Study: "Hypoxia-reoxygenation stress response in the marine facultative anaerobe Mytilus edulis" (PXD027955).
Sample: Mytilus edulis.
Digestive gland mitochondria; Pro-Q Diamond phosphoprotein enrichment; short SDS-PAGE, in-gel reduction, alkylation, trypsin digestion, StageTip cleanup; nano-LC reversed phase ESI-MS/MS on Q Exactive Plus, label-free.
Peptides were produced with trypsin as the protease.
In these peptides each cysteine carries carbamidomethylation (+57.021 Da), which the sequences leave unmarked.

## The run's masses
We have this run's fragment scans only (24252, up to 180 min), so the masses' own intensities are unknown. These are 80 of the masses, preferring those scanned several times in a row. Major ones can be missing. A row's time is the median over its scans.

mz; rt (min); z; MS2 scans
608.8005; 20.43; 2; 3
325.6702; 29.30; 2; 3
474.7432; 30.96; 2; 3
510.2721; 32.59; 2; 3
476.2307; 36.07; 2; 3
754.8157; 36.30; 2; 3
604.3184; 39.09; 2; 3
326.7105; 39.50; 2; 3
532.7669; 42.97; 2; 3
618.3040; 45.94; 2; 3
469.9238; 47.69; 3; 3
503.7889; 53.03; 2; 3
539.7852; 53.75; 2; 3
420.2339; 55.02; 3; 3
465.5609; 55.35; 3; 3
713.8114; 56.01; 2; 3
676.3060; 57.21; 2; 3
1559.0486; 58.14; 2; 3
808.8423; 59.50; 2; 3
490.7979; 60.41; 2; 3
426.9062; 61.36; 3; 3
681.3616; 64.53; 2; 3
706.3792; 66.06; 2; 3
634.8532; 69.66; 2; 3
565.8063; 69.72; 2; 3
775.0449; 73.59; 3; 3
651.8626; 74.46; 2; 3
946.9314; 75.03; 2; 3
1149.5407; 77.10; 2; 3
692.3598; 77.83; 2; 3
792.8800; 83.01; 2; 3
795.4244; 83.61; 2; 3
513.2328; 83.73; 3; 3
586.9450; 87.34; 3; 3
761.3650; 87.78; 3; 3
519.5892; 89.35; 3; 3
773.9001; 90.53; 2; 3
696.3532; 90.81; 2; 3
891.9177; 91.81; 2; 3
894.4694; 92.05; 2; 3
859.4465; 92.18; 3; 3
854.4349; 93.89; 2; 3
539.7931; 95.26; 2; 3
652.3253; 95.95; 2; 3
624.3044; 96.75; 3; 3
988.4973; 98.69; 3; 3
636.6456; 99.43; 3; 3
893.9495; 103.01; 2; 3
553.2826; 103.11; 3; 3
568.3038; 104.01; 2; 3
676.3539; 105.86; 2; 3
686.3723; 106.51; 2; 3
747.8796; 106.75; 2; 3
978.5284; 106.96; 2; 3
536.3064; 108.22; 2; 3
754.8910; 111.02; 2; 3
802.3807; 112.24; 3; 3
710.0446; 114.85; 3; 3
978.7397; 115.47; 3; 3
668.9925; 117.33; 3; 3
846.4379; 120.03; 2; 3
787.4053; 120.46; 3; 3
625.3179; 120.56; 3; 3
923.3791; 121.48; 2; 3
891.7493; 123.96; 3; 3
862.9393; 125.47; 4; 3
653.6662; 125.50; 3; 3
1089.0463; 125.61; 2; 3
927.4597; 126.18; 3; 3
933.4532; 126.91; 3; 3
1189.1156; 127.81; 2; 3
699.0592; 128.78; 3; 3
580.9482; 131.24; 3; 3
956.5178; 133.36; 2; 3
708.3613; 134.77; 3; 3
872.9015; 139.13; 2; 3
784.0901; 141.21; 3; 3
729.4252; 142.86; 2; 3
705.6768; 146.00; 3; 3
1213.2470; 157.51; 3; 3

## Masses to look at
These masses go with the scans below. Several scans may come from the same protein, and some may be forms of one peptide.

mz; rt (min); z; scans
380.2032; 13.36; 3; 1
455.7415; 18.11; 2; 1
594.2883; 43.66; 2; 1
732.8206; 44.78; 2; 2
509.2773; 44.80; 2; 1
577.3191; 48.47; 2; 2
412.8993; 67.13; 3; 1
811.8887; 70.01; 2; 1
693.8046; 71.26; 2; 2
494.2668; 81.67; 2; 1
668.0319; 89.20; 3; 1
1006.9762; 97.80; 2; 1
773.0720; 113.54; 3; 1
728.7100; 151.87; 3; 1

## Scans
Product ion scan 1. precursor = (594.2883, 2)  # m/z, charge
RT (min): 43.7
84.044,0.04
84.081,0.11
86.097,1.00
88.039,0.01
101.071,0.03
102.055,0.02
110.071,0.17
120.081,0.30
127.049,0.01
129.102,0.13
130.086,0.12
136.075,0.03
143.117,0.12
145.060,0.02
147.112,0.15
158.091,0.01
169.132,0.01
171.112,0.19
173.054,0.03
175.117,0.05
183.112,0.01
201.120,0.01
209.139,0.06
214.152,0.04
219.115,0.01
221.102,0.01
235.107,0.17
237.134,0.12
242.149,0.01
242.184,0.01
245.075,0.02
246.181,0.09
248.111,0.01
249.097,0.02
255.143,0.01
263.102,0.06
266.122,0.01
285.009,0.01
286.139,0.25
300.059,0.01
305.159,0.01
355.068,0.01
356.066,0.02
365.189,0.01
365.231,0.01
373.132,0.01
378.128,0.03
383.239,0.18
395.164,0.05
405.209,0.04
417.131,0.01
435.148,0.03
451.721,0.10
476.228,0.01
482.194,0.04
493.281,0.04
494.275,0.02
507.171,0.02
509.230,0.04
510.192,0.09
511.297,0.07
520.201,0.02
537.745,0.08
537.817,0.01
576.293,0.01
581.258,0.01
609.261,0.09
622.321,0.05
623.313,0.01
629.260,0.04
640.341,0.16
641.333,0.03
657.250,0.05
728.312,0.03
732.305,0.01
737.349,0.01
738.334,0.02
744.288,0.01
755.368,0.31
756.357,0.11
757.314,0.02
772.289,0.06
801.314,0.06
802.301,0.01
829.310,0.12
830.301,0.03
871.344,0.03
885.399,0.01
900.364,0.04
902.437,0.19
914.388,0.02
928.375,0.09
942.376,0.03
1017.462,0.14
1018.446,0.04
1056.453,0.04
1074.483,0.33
Peak annotations: y1 +K (147.112) | y2 +V (246.181) | y3 +H (383.239) | y4 +Q (511.297) | y5 +E (640.341) | y6 +D (755.368) | y7 +F (902.437) | y7²⁺ (451.721) | y8 +D (1017.462) | y8²⁺ (509.230) | y9 +G (1074.483) | y9²⁺ (537.745) | b2 +LG (171.112) | b3 +D (286.139) | y1-H2O (129.102) | y1-NH3 (130.086) | y3-H2O (365.231) | y4-NH3 (494.275) | y5-NH3 (623.313) | y6-H2O (737.349) | y6-NH3 (738.334) | a2 (143.117) | internal GD-CO (145.060) | internal GD (173.054) | internal HV-CO (209.139) | internal DF-CO (235.107) | internal HV (237.134) | internal DE (245.075) | internal DF (263.102) | internal QH (266.122) | internal DEQ (373.132) | internal DFD (378.128) | internal EQH (395.164) | internal GDFD (435.148) | internal DFDE (507.171) | internal DEQH (510.192) | internal FDEQ (520.201) | imm(E-H2O) (84.044) | imm(K-NH3) (84.081) | imm(L/I) (86.097) | imm(D) (88.039) | imm(Q) (101.071) | imm(E) (102.055) | imm(H) (110.071) | imm(F) (120.081)
Candidates:
1) LGDFDEQHVK: near certain
From: a variant or close relative of SHSP domain-containing protein (MEDL_17810, A0A8S3R846)

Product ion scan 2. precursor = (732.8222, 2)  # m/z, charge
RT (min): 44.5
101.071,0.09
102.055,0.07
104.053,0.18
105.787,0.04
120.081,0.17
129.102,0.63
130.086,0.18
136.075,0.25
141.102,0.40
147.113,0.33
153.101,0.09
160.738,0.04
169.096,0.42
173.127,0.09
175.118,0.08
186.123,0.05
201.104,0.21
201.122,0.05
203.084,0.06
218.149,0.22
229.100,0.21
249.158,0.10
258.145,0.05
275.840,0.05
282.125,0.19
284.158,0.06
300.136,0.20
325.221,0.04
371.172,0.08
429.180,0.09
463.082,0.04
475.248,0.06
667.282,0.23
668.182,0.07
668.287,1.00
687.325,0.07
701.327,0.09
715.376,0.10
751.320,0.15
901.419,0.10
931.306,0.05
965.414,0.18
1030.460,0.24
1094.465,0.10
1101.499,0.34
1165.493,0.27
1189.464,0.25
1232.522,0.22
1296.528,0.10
Peak annotations: y1 +K (147.113) | y2 +A (218.149) | y4 +EQ (475.248) | y6 +EM[Oxidation] (751.320) | y8 +DV (965.414) | y9 +E (1094.465) | y10 +A (1165.493) | y11 +M (1296.528) | b2 +AP (169.096) | b3 +M (300.136) | b4 +A (371.172) | y1-H2O (129.102) | y1-NH3 (130.086) | y2-NH3 (201.122) | y6-CH4SO (687.325) | y8-CH4SO (901.419) | y9-CH4SO (1030.460) | y10-CH4SO (1101.499) | b3-H2O (282.125) | a2 (141.102) | internal PMAE (429.180) | imm(Q) (101.071) | imm(E) (102.055) | imm(M) (104.053)
Candidates:
1) APMAEDVEM[Oxidation]EQAK: near certain
From: SHSP domain-containing protein (MEDL_17810, A0A8S3R846)

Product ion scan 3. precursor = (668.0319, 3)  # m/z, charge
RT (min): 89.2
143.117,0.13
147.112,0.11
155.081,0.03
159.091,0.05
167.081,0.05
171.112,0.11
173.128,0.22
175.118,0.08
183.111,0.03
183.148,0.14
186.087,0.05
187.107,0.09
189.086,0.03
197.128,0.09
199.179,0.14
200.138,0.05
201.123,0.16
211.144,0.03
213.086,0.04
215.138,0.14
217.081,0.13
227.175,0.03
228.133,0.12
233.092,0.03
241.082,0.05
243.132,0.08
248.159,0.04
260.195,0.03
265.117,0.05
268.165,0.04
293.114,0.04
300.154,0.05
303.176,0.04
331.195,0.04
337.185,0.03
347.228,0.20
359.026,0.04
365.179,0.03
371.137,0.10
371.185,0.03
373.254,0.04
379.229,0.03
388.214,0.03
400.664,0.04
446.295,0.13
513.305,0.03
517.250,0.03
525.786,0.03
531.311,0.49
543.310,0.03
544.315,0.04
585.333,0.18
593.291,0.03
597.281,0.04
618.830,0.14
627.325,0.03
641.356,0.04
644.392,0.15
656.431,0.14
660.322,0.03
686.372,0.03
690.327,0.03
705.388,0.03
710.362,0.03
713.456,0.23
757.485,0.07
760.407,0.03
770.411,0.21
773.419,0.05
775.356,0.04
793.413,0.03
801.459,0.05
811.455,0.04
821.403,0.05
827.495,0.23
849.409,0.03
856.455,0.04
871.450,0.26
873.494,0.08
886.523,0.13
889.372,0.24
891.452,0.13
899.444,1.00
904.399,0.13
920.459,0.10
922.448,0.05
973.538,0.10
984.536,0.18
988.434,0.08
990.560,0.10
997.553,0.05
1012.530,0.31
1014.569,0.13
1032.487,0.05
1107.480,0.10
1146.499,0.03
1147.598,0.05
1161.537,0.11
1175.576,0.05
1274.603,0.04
Peak annotations: y1 +K (147.112) | y2 +L (260.195) | y3 +S (347.228) | y4 +V (446.295) | y6 +PI (656.431) | y7 +G (713.456) | y8 +N (827.495) | y9 +Y (990.560) | b2 +II (227.175) | b5 +REE (641.356) | b6 +E (770.411) | b7 +E (899.444) | b8 +I (1012.530) | b9 +Y (1175.576) | y4-NH3²⁺ (215.138) | y9-NH3 (973.538) | a2 (199.179) | a7 (871.450) | a8 (984.536) | a9 (1147.598) | internal GPI (268.165)
Candidates:
1) IIREEEEIYNGPIVSLK: near certain
From: Translation initiation factor IF-2, mitochondrial (MEDL_31636, A0A8S3SB22)

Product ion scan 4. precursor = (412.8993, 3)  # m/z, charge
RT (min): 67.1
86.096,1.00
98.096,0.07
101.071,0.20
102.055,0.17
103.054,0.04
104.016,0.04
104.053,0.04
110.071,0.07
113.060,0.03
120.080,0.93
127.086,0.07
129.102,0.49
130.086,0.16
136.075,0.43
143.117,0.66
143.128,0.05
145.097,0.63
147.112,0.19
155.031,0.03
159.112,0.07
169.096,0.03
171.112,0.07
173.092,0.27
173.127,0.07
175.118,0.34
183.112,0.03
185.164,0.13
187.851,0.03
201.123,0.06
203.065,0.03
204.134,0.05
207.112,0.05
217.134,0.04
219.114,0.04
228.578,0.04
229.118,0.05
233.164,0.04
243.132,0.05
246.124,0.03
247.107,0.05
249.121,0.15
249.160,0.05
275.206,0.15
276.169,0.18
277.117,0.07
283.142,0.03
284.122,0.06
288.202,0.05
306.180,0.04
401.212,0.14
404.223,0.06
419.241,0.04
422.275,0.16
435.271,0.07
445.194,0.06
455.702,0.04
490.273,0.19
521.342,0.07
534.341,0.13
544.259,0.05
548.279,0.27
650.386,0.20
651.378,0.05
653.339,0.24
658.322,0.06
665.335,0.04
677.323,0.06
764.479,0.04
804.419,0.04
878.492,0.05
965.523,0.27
Peak annotations: y1 +K (147.112) | y2 +K (275.206) | y3 +F (422.275) | y4 +V (521.342) | y5 +E (650.386) | y7 +DI (878.492) | y8 +S (965.523) | b2 +TA (173.092) | y1-H2O (129.102) | y1-NH3 (130.086) | a2 (145.097) | internal AV-CO (143.117) | internal AV (171.112) | internal DI-CO (201.123) | internal SD (203.065) | internal DI (229.118) | internal IE (243.132) | internal FK (276.169) | internal SDIE (445.194) | imm(L/I) (86.096) | imm(E) (102.055) | imm(F) (120.080)
Candidates:
1) TAVSDIEVFKK: near certain
From: protein-synthesizing GTPase (MEDL_13751, A0A8S3R1R2)

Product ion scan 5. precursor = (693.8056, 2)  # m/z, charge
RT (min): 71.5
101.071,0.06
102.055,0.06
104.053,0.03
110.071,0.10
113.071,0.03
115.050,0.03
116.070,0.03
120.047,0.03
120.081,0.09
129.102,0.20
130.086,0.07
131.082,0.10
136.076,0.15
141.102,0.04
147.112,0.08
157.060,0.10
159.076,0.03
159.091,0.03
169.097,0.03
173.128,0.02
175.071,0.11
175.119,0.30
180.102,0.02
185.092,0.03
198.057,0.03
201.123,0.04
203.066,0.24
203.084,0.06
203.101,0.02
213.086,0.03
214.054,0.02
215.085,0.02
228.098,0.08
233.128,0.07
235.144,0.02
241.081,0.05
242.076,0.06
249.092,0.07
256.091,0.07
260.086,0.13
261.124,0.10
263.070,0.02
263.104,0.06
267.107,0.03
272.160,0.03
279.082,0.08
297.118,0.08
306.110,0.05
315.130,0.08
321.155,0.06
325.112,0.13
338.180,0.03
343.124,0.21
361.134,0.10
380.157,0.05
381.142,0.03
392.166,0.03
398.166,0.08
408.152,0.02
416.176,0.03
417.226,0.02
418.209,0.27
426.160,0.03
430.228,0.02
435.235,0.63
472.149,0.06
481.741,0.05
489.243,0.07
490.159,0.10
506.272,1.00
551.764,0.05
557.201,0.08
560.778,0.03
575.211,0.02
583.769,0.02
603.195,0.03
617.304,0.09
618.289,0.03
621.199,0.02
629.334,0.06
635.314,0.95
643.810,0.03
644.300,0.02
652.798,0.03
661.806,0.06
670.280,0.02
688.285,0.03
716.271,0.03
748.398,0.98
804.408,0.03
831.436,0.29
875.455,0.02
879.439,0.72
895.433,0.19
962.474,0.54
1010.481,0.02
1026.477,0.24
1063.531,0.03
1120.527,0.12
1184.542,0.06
Peak annotations: y1 +R (175.119) | y2 +Y (338.180) | y3 +P (435.235) | y4 +A (506.272) | y5 +E (635.314) | y6 +L (748.398) | y7 +M (879.439) | y8 +M[Oxidation] (1026.477) | y10 +GT (1184.542) | b2 +SD (203.066) | b3 +G (260.086) | b4 +T (361.134) | y2-NH3 (321.155) | y3-H2O (417.226) | y3-NH3 (418.209) | y4-NH3 (489.243) | y5-H2O (617.304) | y5-NH3 (618.289) | y8-CH4SO (962.474) | y10-H2O²⁺ (583.769) | b3-H2O (242.076) | b4-H2O (343.124) | b5-H2O (490.159) | b6-CH4SO (575.211) | b6-H2O (621.199) | a2 (175.071) | precursor-CH4SO²⁺ (661.806) | internal GT-CO (131.082) | internal AP-CO (141.102) | internal GT (159.076) | internal AP (169.097) | internal PY-CO (233.128) | internal TM[Oxidation] (249.092) | internal PY (261.124) | internal M[Oxidation]M (279.082) | internal GTM[Oxidation] (306.110) | internal M[Oxidation]ML (392.166) | imm(E) (102.055) | imm(M) (104.053) | imm(Y) (136.076)
Candidates:
1) SDGTM[Oxidation]MLEAPYR: very likely
From: SHSP domain-containing protein (MEDL_17810, A0A8S3R846)

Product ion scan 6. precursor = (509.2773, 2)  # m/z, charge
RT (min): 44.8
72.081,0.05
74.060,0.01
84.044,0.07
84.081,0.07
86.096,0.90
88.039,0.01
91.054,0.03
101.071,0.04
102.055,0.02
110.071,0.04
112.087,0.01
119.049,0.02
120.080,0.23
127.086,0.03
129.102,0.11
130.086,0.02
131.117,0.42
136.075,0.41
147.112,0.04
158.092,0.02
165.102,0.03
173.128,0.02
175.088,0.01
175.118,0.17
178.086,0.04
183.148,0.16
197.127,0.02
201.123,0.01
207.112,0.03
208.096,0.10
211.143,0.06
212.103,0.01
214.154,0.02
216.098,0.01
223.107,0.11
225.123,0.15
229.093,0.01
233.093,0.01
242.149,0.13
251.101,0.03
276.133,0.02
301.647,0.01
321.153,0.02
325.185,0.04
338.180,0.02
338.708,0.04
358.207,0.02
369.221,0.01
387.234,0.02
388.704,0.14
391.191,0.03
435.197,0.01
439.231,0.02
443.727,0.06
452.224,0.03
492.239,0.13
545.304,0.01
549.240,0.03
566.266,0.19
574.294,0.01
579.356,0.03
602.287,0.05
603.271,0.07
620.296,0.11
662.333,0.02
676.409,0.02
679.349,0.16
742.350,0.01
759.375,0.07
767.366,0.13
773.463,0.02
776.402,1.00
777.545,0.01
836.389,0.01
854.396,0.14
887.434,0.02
Peak annotations: y1 +R (175.118) | y2 +Y (338.180) | y3 +N (452.224) | y4 +N (566.266) | y5 +L (679.349) | y6 +P (776.402) | y6²⁺ (388.704) | b2 +LQ (242.149) | y1-NH3 (158.092) | y2-NH3 (321.153) | y3-NH3 (435.197) | y4-NH3 (549.240) | y6-NH3 (759.375) | y7-NH3 (887.434) | b2-NH3 (225.123) | a2 (214.154) | internal PL-CO (183.148) | internal PL (211.143) | internal NN (229.093) | internal PLN (325.185) | internal PLNN (439.231) | internal PLNNY (602.287) | imm(Q-NH3) (84.044) | imm(L/I) (86.096) | imm(Q) (101.071) | imm(R-NH3) (112.087) | imm(Y) (136.075)
Candidates:
1) LQPLNNYR: near certain
From: prostaglandin-endoperoxide synthase (MEDL_6265, A0A8S3Q8R8)
Probable co-eluting peptide: YSFQTTDR (2+), giving b2 (251.101) | y3 (391.191) | y4 (492.239) | y5 (620.296) | y6 (767.366) | y7 (854.396)

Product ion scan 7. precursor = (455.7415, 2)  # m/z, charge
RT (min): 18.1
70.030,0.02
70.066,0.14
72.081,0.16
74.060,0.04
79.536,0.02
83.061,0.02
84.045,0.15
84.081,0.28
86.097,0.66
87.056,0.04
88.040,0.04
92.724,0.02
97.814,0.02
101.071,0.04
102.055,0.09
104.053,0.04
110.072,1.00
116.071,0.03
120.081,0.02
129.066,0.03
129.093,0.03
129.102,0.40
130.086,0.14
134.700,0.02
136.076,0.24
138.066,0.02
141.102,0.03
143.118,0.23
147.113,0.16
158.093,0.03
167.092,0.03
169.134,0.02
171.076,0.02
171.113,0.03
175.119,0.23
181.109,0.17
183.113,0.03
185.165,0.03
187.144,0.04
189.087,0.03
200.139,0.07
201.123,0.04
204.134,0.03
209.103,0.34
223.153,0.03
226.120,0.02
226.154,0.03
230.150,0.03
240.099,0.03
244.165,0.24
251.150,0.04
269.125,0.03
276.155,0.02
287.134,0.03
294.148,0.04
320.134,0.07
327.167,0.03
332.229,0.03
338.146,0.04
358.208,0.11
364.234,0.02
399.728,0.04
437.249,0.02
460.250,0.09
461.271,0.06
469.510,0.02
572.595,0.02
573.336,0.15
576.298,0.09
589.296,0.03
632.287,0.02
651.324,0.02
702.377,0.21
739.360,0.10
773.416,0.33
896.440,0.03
Peak annotations: y1 +R (175.119) | y4 +GVE (460.250) | y5 +I (573.336) | y6 +E (702.377) | y7 +A (773.416) | b2 +HA (209.103) | b3 +E (338.146) | b4²⁺ +I (226.120) | y1-NH3 (158.093) | y2-NH3 (287.134) | b3-H2O (320.134) | a2 (181.109) | internal IG-CO (143.118) | internal IG (171.113) | imm(V) (72.081) | imm(E-H2O) (84.045) | imm(L/I) (86.097) | imm(E) (102.055) | imm(H) (110.072)
Candidates:
1) HAEIGVER: near certain
From: Anoctamin (MEDL_40737, A0A8S3T1Y6)

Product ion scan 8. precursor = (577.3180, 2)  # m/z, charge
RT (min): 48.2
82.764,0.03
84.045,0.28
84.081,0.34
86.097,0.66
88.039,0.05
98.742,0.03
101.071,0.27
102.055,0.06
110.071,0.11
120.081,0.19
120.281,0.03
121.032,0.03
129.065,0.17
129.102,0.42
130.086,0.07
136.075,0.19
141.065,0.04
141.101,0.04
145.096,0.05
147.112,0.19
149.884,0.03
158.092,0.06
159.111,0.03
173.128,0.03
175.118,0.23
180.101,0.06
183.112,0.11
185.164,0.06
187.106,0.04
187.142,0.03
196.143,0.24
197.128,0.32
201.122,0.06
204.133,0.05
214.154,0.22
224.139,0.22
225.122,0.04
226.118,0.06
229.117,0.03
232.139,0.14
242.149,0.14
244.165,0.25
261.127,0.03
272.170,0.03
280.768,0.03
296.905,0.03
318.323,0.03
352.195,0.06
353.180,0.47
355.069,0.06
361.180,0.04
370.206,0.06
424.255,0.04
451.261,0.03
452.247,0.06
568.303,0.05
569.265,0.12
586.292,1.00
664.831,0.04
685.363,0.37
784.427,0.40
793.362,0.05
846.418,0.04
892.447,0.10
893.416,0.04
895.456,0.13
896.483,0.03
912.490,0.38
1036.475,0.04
Peak annotations: y1 +R (175.118) | y2 +G (232.139) | y3 +E (361.180) | y5 +PQ (586.292) | y6 +V (685.363) | y7 +V (784.427) | y8 +Q (912.490) | b2 +QL (242.149) | b3 +Q (370.206) | y1-NH3 (158.092) | y5-NH3 (569.265) | y8-NH3 (895.456) | b2-H2O (224.139) | b2-NH3 (225.122) | b3-H2O (352.195) | b3-NH3 (353.180) | b4-H2O (451.261) | b4-NH3 (452.247) | a1 (101.071) | a2 (214.154) | internal VP (197.128) | internal PQ (226.118) | internal QVVP (424.255) | imm(E-H2O) (84.045) | imm(L/I) (86.097) | imm(E) (102.055)
Candidates:
1) QLQVVPQEGR: near certain
From: SHSP domain-containing protein (MEDL_17810, A0A8S3R846)

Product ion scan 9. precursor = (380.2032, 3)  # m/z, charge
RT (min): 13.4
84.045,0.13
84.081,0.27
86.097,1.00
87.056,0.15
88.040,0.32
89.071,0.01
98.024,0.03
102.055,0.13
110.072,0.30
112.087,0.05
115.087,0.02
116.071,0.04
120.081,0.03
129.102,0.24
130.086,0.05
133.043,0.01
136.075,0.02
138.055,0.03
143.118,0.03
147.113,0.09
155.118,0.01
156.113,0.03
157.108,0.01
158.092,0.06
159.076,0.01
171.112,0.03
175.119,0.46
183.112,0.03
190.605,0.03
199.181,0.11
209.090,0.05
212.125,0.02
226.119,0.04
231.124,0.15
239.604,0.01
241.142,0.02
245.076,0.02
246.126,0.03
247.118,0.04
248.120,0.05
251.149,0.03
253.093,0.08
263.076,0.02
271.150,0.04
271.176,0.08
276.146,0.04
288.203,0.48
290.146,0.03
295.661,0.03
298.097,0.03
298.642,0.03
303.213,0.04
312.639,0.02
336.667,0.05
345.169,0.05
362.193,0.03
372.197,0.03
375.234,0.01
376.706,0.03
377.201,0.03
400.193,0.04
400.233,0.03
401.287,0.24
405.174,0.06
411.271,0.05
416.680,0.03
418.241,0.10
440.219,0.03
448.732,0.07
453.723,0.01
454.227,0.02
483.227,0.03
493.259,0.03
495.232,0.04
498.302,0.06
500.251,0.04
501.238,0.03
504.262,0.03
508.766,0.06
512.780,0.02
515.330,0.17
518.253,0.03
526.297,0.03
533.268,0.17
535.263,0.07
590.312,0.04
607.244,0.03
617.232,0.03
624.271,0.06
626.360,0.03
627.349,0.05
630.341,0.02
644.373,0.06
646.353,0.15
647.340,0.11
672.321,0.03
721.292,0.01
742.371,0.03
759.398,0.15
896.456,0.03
Peak annotations: y1 +R (175.119) | y2 +L (288.203) | y3 +L (401.287) | y4 +N (515.330) | y5 +E (644.373) | y6 +D (759.398) | y7 +H (896.456) | y7²⁺ (448.732) | y8²⁺ +K (512.780) | b3²⁺ +NKH (190.605) | b4 +D (495.232) | b4²⁺ (248.120) | b5 +E (624.271) | b5²⁺ (312.639) | y1-H2O (157.108) | y1-NH3 (158.092) | y2-NH3 (271.176) | y4-NH3 (498.302) | y5-H2O (626.360) | y5-NH3 (627.349) | y6-NH3 (742.371) | y7-NH3²⁺ (440.219) | y8-NH3²⁺ (504.262) | b2-NH3 (226.119) | b3-H2O (362.193) | b4-NH3²⁺ (239.604) | b5-NH3 (607.244) | b6-NH3 (721.292) | a1 (87.056) | internal DE (245.076) | internal HD (253.093) | imm(E-H2O) (84.045) | imm(K-NH3) (84.081) | imm(L/I) (86.097) | imm(D) (88.040) | imm(E) (102.055) | imm(H) (110.072) | imm(R-NH3) (112.087)
Candidates:
1) NKHDENLLR: near certain
From: prostaglandin-endoperoxide synthase (MEDL_6265, A0A8S3Q8R8)

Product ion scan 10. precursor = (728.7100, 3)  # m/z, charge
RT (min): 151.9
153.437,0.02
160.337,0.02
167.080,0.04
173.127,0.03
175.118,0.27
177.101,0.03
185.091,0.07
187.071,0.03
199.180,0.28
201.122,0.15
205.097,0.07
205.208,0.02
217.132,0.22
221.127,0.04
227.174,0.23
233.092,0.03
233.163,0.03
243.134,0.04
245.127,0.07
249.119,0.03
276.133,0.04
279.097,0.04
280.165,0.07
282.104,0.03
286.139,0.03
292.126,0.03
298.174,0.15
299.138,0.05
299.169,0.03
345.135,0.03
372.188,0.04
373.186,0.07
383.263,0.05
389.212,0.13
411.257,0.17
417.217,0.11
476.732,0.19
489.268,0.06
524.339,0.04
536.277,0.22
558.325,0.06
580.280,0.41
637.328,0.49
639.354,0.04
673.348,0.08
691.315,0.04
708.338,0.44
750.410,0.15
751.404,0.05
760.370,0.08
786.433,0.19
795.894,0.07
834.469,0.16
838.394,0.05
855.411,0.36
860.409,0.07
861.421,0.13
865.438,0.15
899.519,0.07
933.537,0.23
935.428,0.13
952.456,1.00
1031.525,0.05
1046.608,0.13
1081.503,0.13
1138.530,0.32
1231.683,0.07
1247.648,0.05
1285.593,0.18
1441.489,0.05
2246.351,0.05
Peak annotations: y1 +R (175.118) | y3 +QN (417.217) | y4 +Y (580.280) | y5 +Q (708.338) | y6 +F (855.411) | y7 +P (952.456) | y7²⁺ (476.732) | y8 +E (1081.503) | y9 +G (1138.530) | y10 +F (1285.593) | b2 +LL (227.174) | b4 +FD (489.268) | b6 +PS (673.348) | b7 +L (786.433) | b8 +L (899.519) | y5-NH3 (691.315) | y7-NH3 (935.428) | a2 (199.180) | internal PS-H2O (167.080) | internal SL-CO (173.127) | internal FG-CO (177.101) | internal PS (185.091) | internal GE (187.071) | internal SL (201.122) | internal FG (205.097) | internal PF-CO (217.132) | internal PF (245.127) | internal FQ (276.133) | internal PSL-H2O (280.165) | internal QY (292.126) | internal PSL (298.174) | internal PFQ (373.186) | internal PSLL (411.257) | internal PSLLF (558.325)
Candidates:
1) LLFDPSLLFGEPFQYQNR: near certain
From: prostaglandin-endoperoxide synthase (MEDL_6265, A0A8S3Q8R8)

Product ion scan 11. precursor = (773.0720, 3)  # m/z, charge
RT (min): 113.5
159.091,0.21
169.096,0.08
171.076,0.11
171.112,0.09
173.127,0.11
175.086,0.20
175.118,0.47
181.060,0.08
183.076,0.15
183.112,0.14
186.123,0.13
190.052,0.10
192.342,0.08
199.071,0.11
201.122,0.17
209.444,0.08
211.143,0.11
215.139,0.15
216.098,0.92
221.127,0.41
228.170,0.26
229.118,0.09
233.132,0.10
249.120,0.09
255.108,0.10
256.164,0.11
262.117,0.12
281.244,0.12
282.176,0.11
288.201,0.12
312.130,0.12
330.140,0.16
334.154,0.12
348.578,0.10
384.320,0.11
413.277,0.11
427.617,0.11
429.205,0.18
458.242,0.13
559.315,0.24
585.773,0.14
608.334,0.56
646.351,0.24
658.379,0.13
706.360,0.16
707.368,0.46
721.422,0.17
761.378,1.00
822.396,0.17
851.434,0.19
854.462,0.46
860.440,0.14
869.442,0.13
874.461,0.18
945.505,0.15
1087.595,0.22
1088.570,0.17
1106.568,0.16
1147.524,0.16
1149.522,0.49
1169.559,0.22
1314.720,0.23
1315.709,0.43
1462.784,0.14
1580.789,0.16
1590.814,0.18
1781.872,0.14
Peak annotations: y6 (608.334) | y7 +I (721.422) | y10 +TQH (1087.595) | y13 +GGI (1314.720) | y15 +EF (1590.814) | b2 +NT (216.098) | b3 +N (330.140) | b4 +V (429.205) | y2-H2O (228.170) | y16-NH3²⁺ (851.434) | b2-NH3 (199.071) | b3-H2O (312.130) | internal FGG (262.117)
Candidates:
1) NTNVVAQEFGGITQHIGAFSVK: very likely
From: Translation initiation factor IF-2, mitochondrial (MEDL_31636, A0A8S3SB22)

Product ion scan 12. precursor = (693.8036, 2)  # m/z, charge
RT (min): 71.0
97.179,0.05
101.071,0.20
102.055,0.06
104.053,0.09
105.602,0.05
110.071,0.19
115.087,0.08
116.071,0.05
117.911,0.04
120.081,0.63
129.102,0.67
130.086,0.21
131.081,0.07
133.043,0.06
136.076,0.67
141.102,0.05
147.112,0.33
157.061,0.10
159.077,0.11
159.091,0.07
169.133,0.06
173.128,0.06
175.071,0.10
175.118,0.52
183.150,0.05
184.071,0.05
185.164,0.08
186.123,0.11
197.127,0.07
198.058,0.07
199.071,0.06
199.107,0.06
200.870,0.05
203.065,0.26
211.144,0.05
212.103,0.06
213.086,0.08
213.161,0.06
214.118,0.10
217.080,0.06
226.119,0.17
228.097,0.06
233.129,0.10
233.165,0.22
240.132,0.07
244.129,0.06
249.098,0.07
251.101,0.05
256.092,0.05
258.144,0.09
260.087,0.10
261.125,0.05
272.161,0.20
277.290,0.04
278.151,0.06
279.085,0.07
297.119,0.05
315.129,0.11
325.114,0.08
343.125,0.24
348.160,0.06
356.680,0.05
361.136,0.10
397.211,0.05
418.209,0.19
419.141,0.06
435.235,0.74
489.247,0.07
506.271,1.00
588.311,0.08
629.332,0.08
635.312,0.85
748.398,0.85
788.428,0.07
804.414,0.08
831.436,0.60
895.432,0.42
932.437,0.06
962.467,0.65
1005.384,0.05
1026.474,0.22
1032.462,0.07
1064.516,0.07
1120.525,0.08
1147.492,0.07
The same precursor as scan 5. A modification may sit on another residue here, which would move the fragments between the two sites. Shared peaks include that scan's b3, b4, y1, y3, y4, y5, y6 and y8.
Peak annotations: y1 +R (175.118) | y3 +PY (435.235) | y4 +A (506.271) | y5 +E (635.312) | y6 +L (748.398) | y7 +M[Oxidation] (895.432) | y8 +M (1026.474) | b2 +SD (203.065) | b3 +G (260.087) | b4 +T (361.136) | y3-NH3 (418.209) | y4-NH3 (489.247) | y7-CH4SO (831.436) | b4-H2O (343.125) | a2 (175.071) | internal GT-CO (131.081) | internal GT (159.077) | internal M[Oxidation]L-CO (233.129) | internal M[Oxidation]L (261.125) | internal MM[Oxidation] (279.085) | imm(E) (102.055) | imm(M) (104.053) | imm(Y) (136.076)
Candidates:
1) SDGTMM[Oxidation]LEAPYR: near certain
From: SHSP domain-containing protein (MEDL_17810, A0A8S3R846)

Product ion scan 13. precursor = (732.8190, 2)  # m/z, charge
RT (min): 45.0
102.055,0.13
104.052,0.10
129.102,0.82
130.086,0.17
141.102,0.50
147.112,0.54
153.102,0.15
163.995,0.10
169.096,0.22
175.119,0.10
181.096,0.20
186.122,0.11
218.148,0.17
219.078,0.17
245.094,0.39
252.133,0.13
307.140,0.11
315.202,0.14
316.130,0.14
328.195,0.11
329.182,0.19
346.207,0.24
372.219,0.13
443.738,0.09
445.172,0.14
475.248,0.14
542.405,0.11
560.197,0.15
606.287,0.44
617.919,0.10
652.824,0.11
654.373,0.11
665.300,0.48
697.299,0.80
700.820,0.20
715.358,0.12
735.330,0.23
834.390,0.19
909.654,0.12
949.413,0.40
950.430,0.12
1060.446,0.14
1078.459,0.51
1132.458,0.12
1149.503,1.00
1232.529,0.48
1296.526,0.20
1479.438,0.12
The same precursor as scan 2. A modification may sit on another residue here, which would move the fragments between the two sites. Shared peaks include that scan's b2, y1, y2, y4 and y11.
Peak annotations: y1 +K (147.112) | y2 +A (218.148) | y3 +Q (346.207) | y4 +E (475.248) | y5 +M (606.287) | y6 +E (735.330) | y7 +V (834.390) | y8 +D (949.413) | y9 +E (1078.459) | y10 +A (1149.503) | y11 +M[Oxidation] (1296.526) | y12²⁺ +P (697.299) | b2 +AP (169.096) | b3 +M[Oxidation] (316.130) | y1-H2O (129.102) | y1-NH3 (130.086) | y3-H2O (328.195) | y3-NH3 (329.182) | y9-H2O (1060.446) | y10-NH3 (1132.458) | y11-CH4SO (1232.529) | y12-CH4SO²⁺ (665.300) | b3-CH4SO (252.133) | a2 (141.102) | precursor-CH4SO²⁺ (700.820) | internal M[Oxidation]A (219.078) | internal PM[Oxidation] (245.094) | internal PM[Oxidation]AE (445.172) | internal PM[Oxidation]AED (560.197) | imm(E) (102.055) | imm(M) (104.052)
Candidates:
1) APM[Oxidation]AEDVEMEQAK: near certain
From: SHSP domain-containing protein (MEDL_17810, A0A8S3R846)

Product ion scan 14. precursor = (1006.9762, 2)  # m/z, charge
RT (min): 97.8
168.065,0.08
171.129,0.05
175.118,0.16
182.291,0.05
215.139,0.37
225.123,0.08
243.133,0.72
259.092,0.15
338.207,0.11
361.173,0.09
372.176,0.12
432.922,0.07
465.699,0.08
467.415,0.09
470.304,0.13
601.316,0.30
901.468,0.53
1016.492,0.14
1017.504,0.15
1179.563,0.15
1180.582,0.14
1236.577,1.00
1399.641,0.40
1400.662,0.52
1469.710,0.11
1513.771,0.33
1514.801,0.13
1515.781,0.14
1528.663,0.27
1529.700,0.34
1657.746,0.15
Peak annotations: y1 +R (175.118) | y4 +PVV (470.304) | y8 (901.468) | y9 +D (1016.492) | y10 +Y (1179.563) | y11 +G (1236.577) | y12 +Y (1399.641) | y13 +E (1528.663) | y14 +E (1657.746) | b2 +EL (243.133) | b2-H2O (225.123) | b3-H2O (338.207) | a2 (215.139) | internal EE (259.092) | internal LEE (372.176) | y9 isotope (1017.504)
Candidates:
1) ELLEEYGYDSENTPVVR: near certain
From: protein-synthesizing GTPase (MEDL_13751, A0A8S3R1R2)

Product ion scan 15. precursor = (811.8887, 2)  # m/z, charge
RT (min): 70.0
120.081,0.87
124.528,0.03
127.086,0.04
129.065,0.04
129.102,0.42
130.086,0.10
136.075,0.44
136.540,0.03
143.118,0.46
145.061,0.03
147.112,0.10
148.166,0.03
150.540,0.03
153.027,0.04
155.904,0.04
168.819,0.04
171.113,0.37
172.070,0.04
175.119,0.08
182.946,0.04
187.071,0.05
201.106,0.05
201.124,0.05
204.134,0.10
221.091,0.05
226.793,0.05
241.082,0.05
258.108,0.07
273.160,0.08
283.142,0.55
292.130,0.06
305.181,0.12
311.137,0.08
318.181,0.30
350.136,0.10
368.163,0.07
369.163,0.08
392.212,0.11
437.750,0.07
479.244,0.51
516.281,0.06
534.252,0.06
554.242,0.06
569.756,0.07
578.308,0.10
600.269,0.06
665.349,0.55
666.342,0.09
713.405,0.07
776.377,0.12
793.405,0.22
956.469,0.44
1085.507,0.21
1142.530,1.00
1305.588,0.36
Peak annotations: y1 +K (147.112) | y2 +G (204.134) | y3 +T (305.181) | y4 +S (392.212) | y5 +S (479.244) | y6 +V (578.308) | y7 +S (665.349) | y8 +Q (793.405) | y9 +Y (956.469) | y10 +E (1085.507) | y11 +G (1142.530) | y12 +Y (1305.588) | y14²⁺ +VF (776.377) | b2 +AV (171.113) | b3 +F (318.181) | y1-H2O (129.102) | y1-NH3 (130.086) | y10-H2O²⁺ (534.252) | a2 (143.118) | internal GE (187.071) | internal YG (221.091) | internal FY-CO (283.142) | internal YQ (292.130) | internal FY (311.137) | internal YGE (350.136) | imm(F) (120.081) | imm(Y) (136.075)
Candidates:
1) AVFYGEYQSVSSTGK: near certain
From: Transmembrane protein 87B,Transmembrane protein 87A (MEDL_61722, A0A8S3V881)

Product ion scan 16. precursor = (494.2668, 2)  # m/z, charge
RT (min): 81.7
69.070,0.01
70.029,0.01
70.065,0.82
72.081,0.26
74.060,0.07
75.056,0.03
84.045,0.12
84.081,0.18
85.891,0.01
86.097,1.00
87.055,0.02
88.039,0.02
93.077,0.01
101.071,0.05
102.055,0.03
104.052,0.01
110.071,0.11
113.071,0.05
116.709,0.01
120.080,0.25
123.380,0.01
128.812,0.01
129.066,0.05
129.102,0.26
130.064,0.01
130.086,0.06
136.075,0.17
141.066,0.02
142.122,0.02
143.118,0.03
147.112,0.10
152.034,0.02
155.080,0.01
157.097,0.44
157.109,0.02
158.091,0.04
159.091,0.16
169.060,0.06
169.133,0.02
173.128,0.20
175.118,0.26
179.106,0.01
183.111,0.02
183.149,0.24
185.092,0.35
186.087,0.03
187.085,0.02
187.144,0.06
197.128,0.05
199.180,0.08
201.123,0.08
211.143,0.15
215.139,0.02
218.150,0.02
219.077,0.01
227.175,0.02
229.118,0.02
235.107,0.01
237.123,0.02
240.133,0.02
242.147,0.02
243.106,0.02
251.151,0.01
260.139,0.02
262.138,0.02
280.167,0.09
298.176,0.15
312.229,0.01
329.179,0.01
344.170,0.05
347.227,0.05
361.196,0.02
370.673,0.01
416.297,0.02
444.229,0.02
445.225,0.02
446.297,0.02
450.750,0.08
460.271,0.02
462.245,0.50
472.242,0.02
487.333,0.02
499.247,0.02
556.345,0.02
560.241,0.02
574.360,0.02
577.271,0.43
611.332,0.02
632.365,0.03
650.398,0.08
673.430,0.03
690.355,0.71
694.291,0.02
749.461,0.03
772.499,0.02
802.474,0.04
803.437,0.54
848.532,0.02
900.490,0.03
Peak annotations: y1 +R (175.118) | y2 +W (361.196) | y3 +T (462.245) | y4 +D (577.271) | y5 +L (690.355) | y6 +L (803.437) | y7 +P (900.490) | y7²⁺ (450.750) | b2 +SP (185.092) | b3 +L (298.176) | y1-H2O (157.109) | y1-NH3 (158.091) | y2-NH3 (344.170) | y3-H2O (444.229) | y4-NH3 (560.241) | b3-H2O (280.167) | a2 (157.097) | internal PL-CO (183.149) | internal LL-CO (199.180) | internal PL (211.143) | internal LL (227.175) | internal LD (229.118) | imm(P) (70.065) | imm(T) (74.060) | imm(L/I) (86.097) | imm(D) (88.039) | imm(W) (159.091)
Candidates:
1) SPLLDTWR: near certain
From: Transmembrane protein 87B,Transmembrane protein 87A (MEDL_61722, A0A8S3V881)
Probable co-eluting peptide: TVTAM[Oxidation]DVVYALKR (3+), giving b2 (201.123) | y3 (416.297) | y4 (487.333) | y5 (650.398) | y6 (749.461) | y7 (848.532)

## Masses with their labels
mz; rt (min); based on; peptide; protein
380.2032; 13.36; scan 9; NKHDENLLR; prostaglandin-endoperoxide synthase (A0A8S3Q8R8)
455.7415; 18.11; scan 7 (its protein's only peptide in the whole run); HAEIGVER; Anoctamin (A0A8S3T1Y6) (rests on one peptide)
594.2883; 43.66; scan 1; LGDFDEQHVK; a variant or close relative of SHSP domain-containing protein (A0A8S3R846)
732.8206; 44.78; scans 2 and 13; APM[Oxidation]AEDVEMEQAK; SHSP domain-containing protein (A0A8S3R846)
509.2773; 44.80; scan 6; LQPLNNYR; prostaglandin-endoperoxide synthase (A0A8S3Q8R8)
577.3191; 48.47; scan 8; QLQVVPQEGR; SHSP domain-containing protein (A0A8S3R846)
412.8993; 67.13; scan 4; TAVSDIEVFKK; protein-synthesizing GTPase (A0A8S3R1R2)
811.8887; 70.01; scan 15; AVFYGEYQSVSSTGK; Transmembrane protein 87B,Transmembrane protein 87A (A0A8S3V881)
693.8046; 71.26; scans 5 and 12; SDGTMM[Oxidation]LEAPYR; SHSP domain-containing protein (A0A8S3R846)
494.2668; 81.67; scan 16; SPLLDTWR; Transmembrane protein 87B,Transmembrane protein 87A (A0A8S3V881)
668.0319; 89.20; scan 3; IIREEEEIYNGPIVSLK; Translation initiation factor IF-2, mitochondrial (A0A8S3SB22)
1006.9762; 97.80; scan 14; ELLEEYGYDSENTPVVR; protein-synthesizing GTPase (A0A8S3R1R2)
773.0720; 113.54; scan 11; NTNVVAQEFGGITQHIGAFSVK; Translation initiation factor IF-2, mitochondrial (A0A8S3SB22)
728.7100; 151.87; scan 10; LLFDPSLLFGEPFQYQNR; prostaglandin-endoperoxide synthase (A0A8S3Q8R8)

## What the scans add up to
- Scans 1, 2, 5, 8, 12 and 13: 4 peptides of SHSP domain-containing protein (MEDL_17810, A0A8S3R846) or of its close relatives.
- Scans 3 and 11: 2 peptides of Translation initiation factor IF-2, mitochondrial (MEDL_31636, A0A8S3SB22). These scans cover residues 170-191 and 654-670 of its 720 residues.
- Scans 4 and 14: 2 peptides of protein-synthesizing GTPase (MEDL_13751, A0A8S3R1R2). These scans cover residues 195-211 and 293-303 of its 471 residues.
- Scans 6, 9 and 10: 3 peptides of prostaglandin-endoperoxide synthase (MEDL_6265, A0A8S3Q8R8). These scans cover residues 249-257, 345-362 and 445-452 of its 585 residues.
- Scans 15 and 16: 2 peptides of Transmembrane protein 87B,Transmembrane protein 87A (MEDL_61722, A0A8S3V881). These scans cover residues 142-149 and 235-249 of its 530 residues.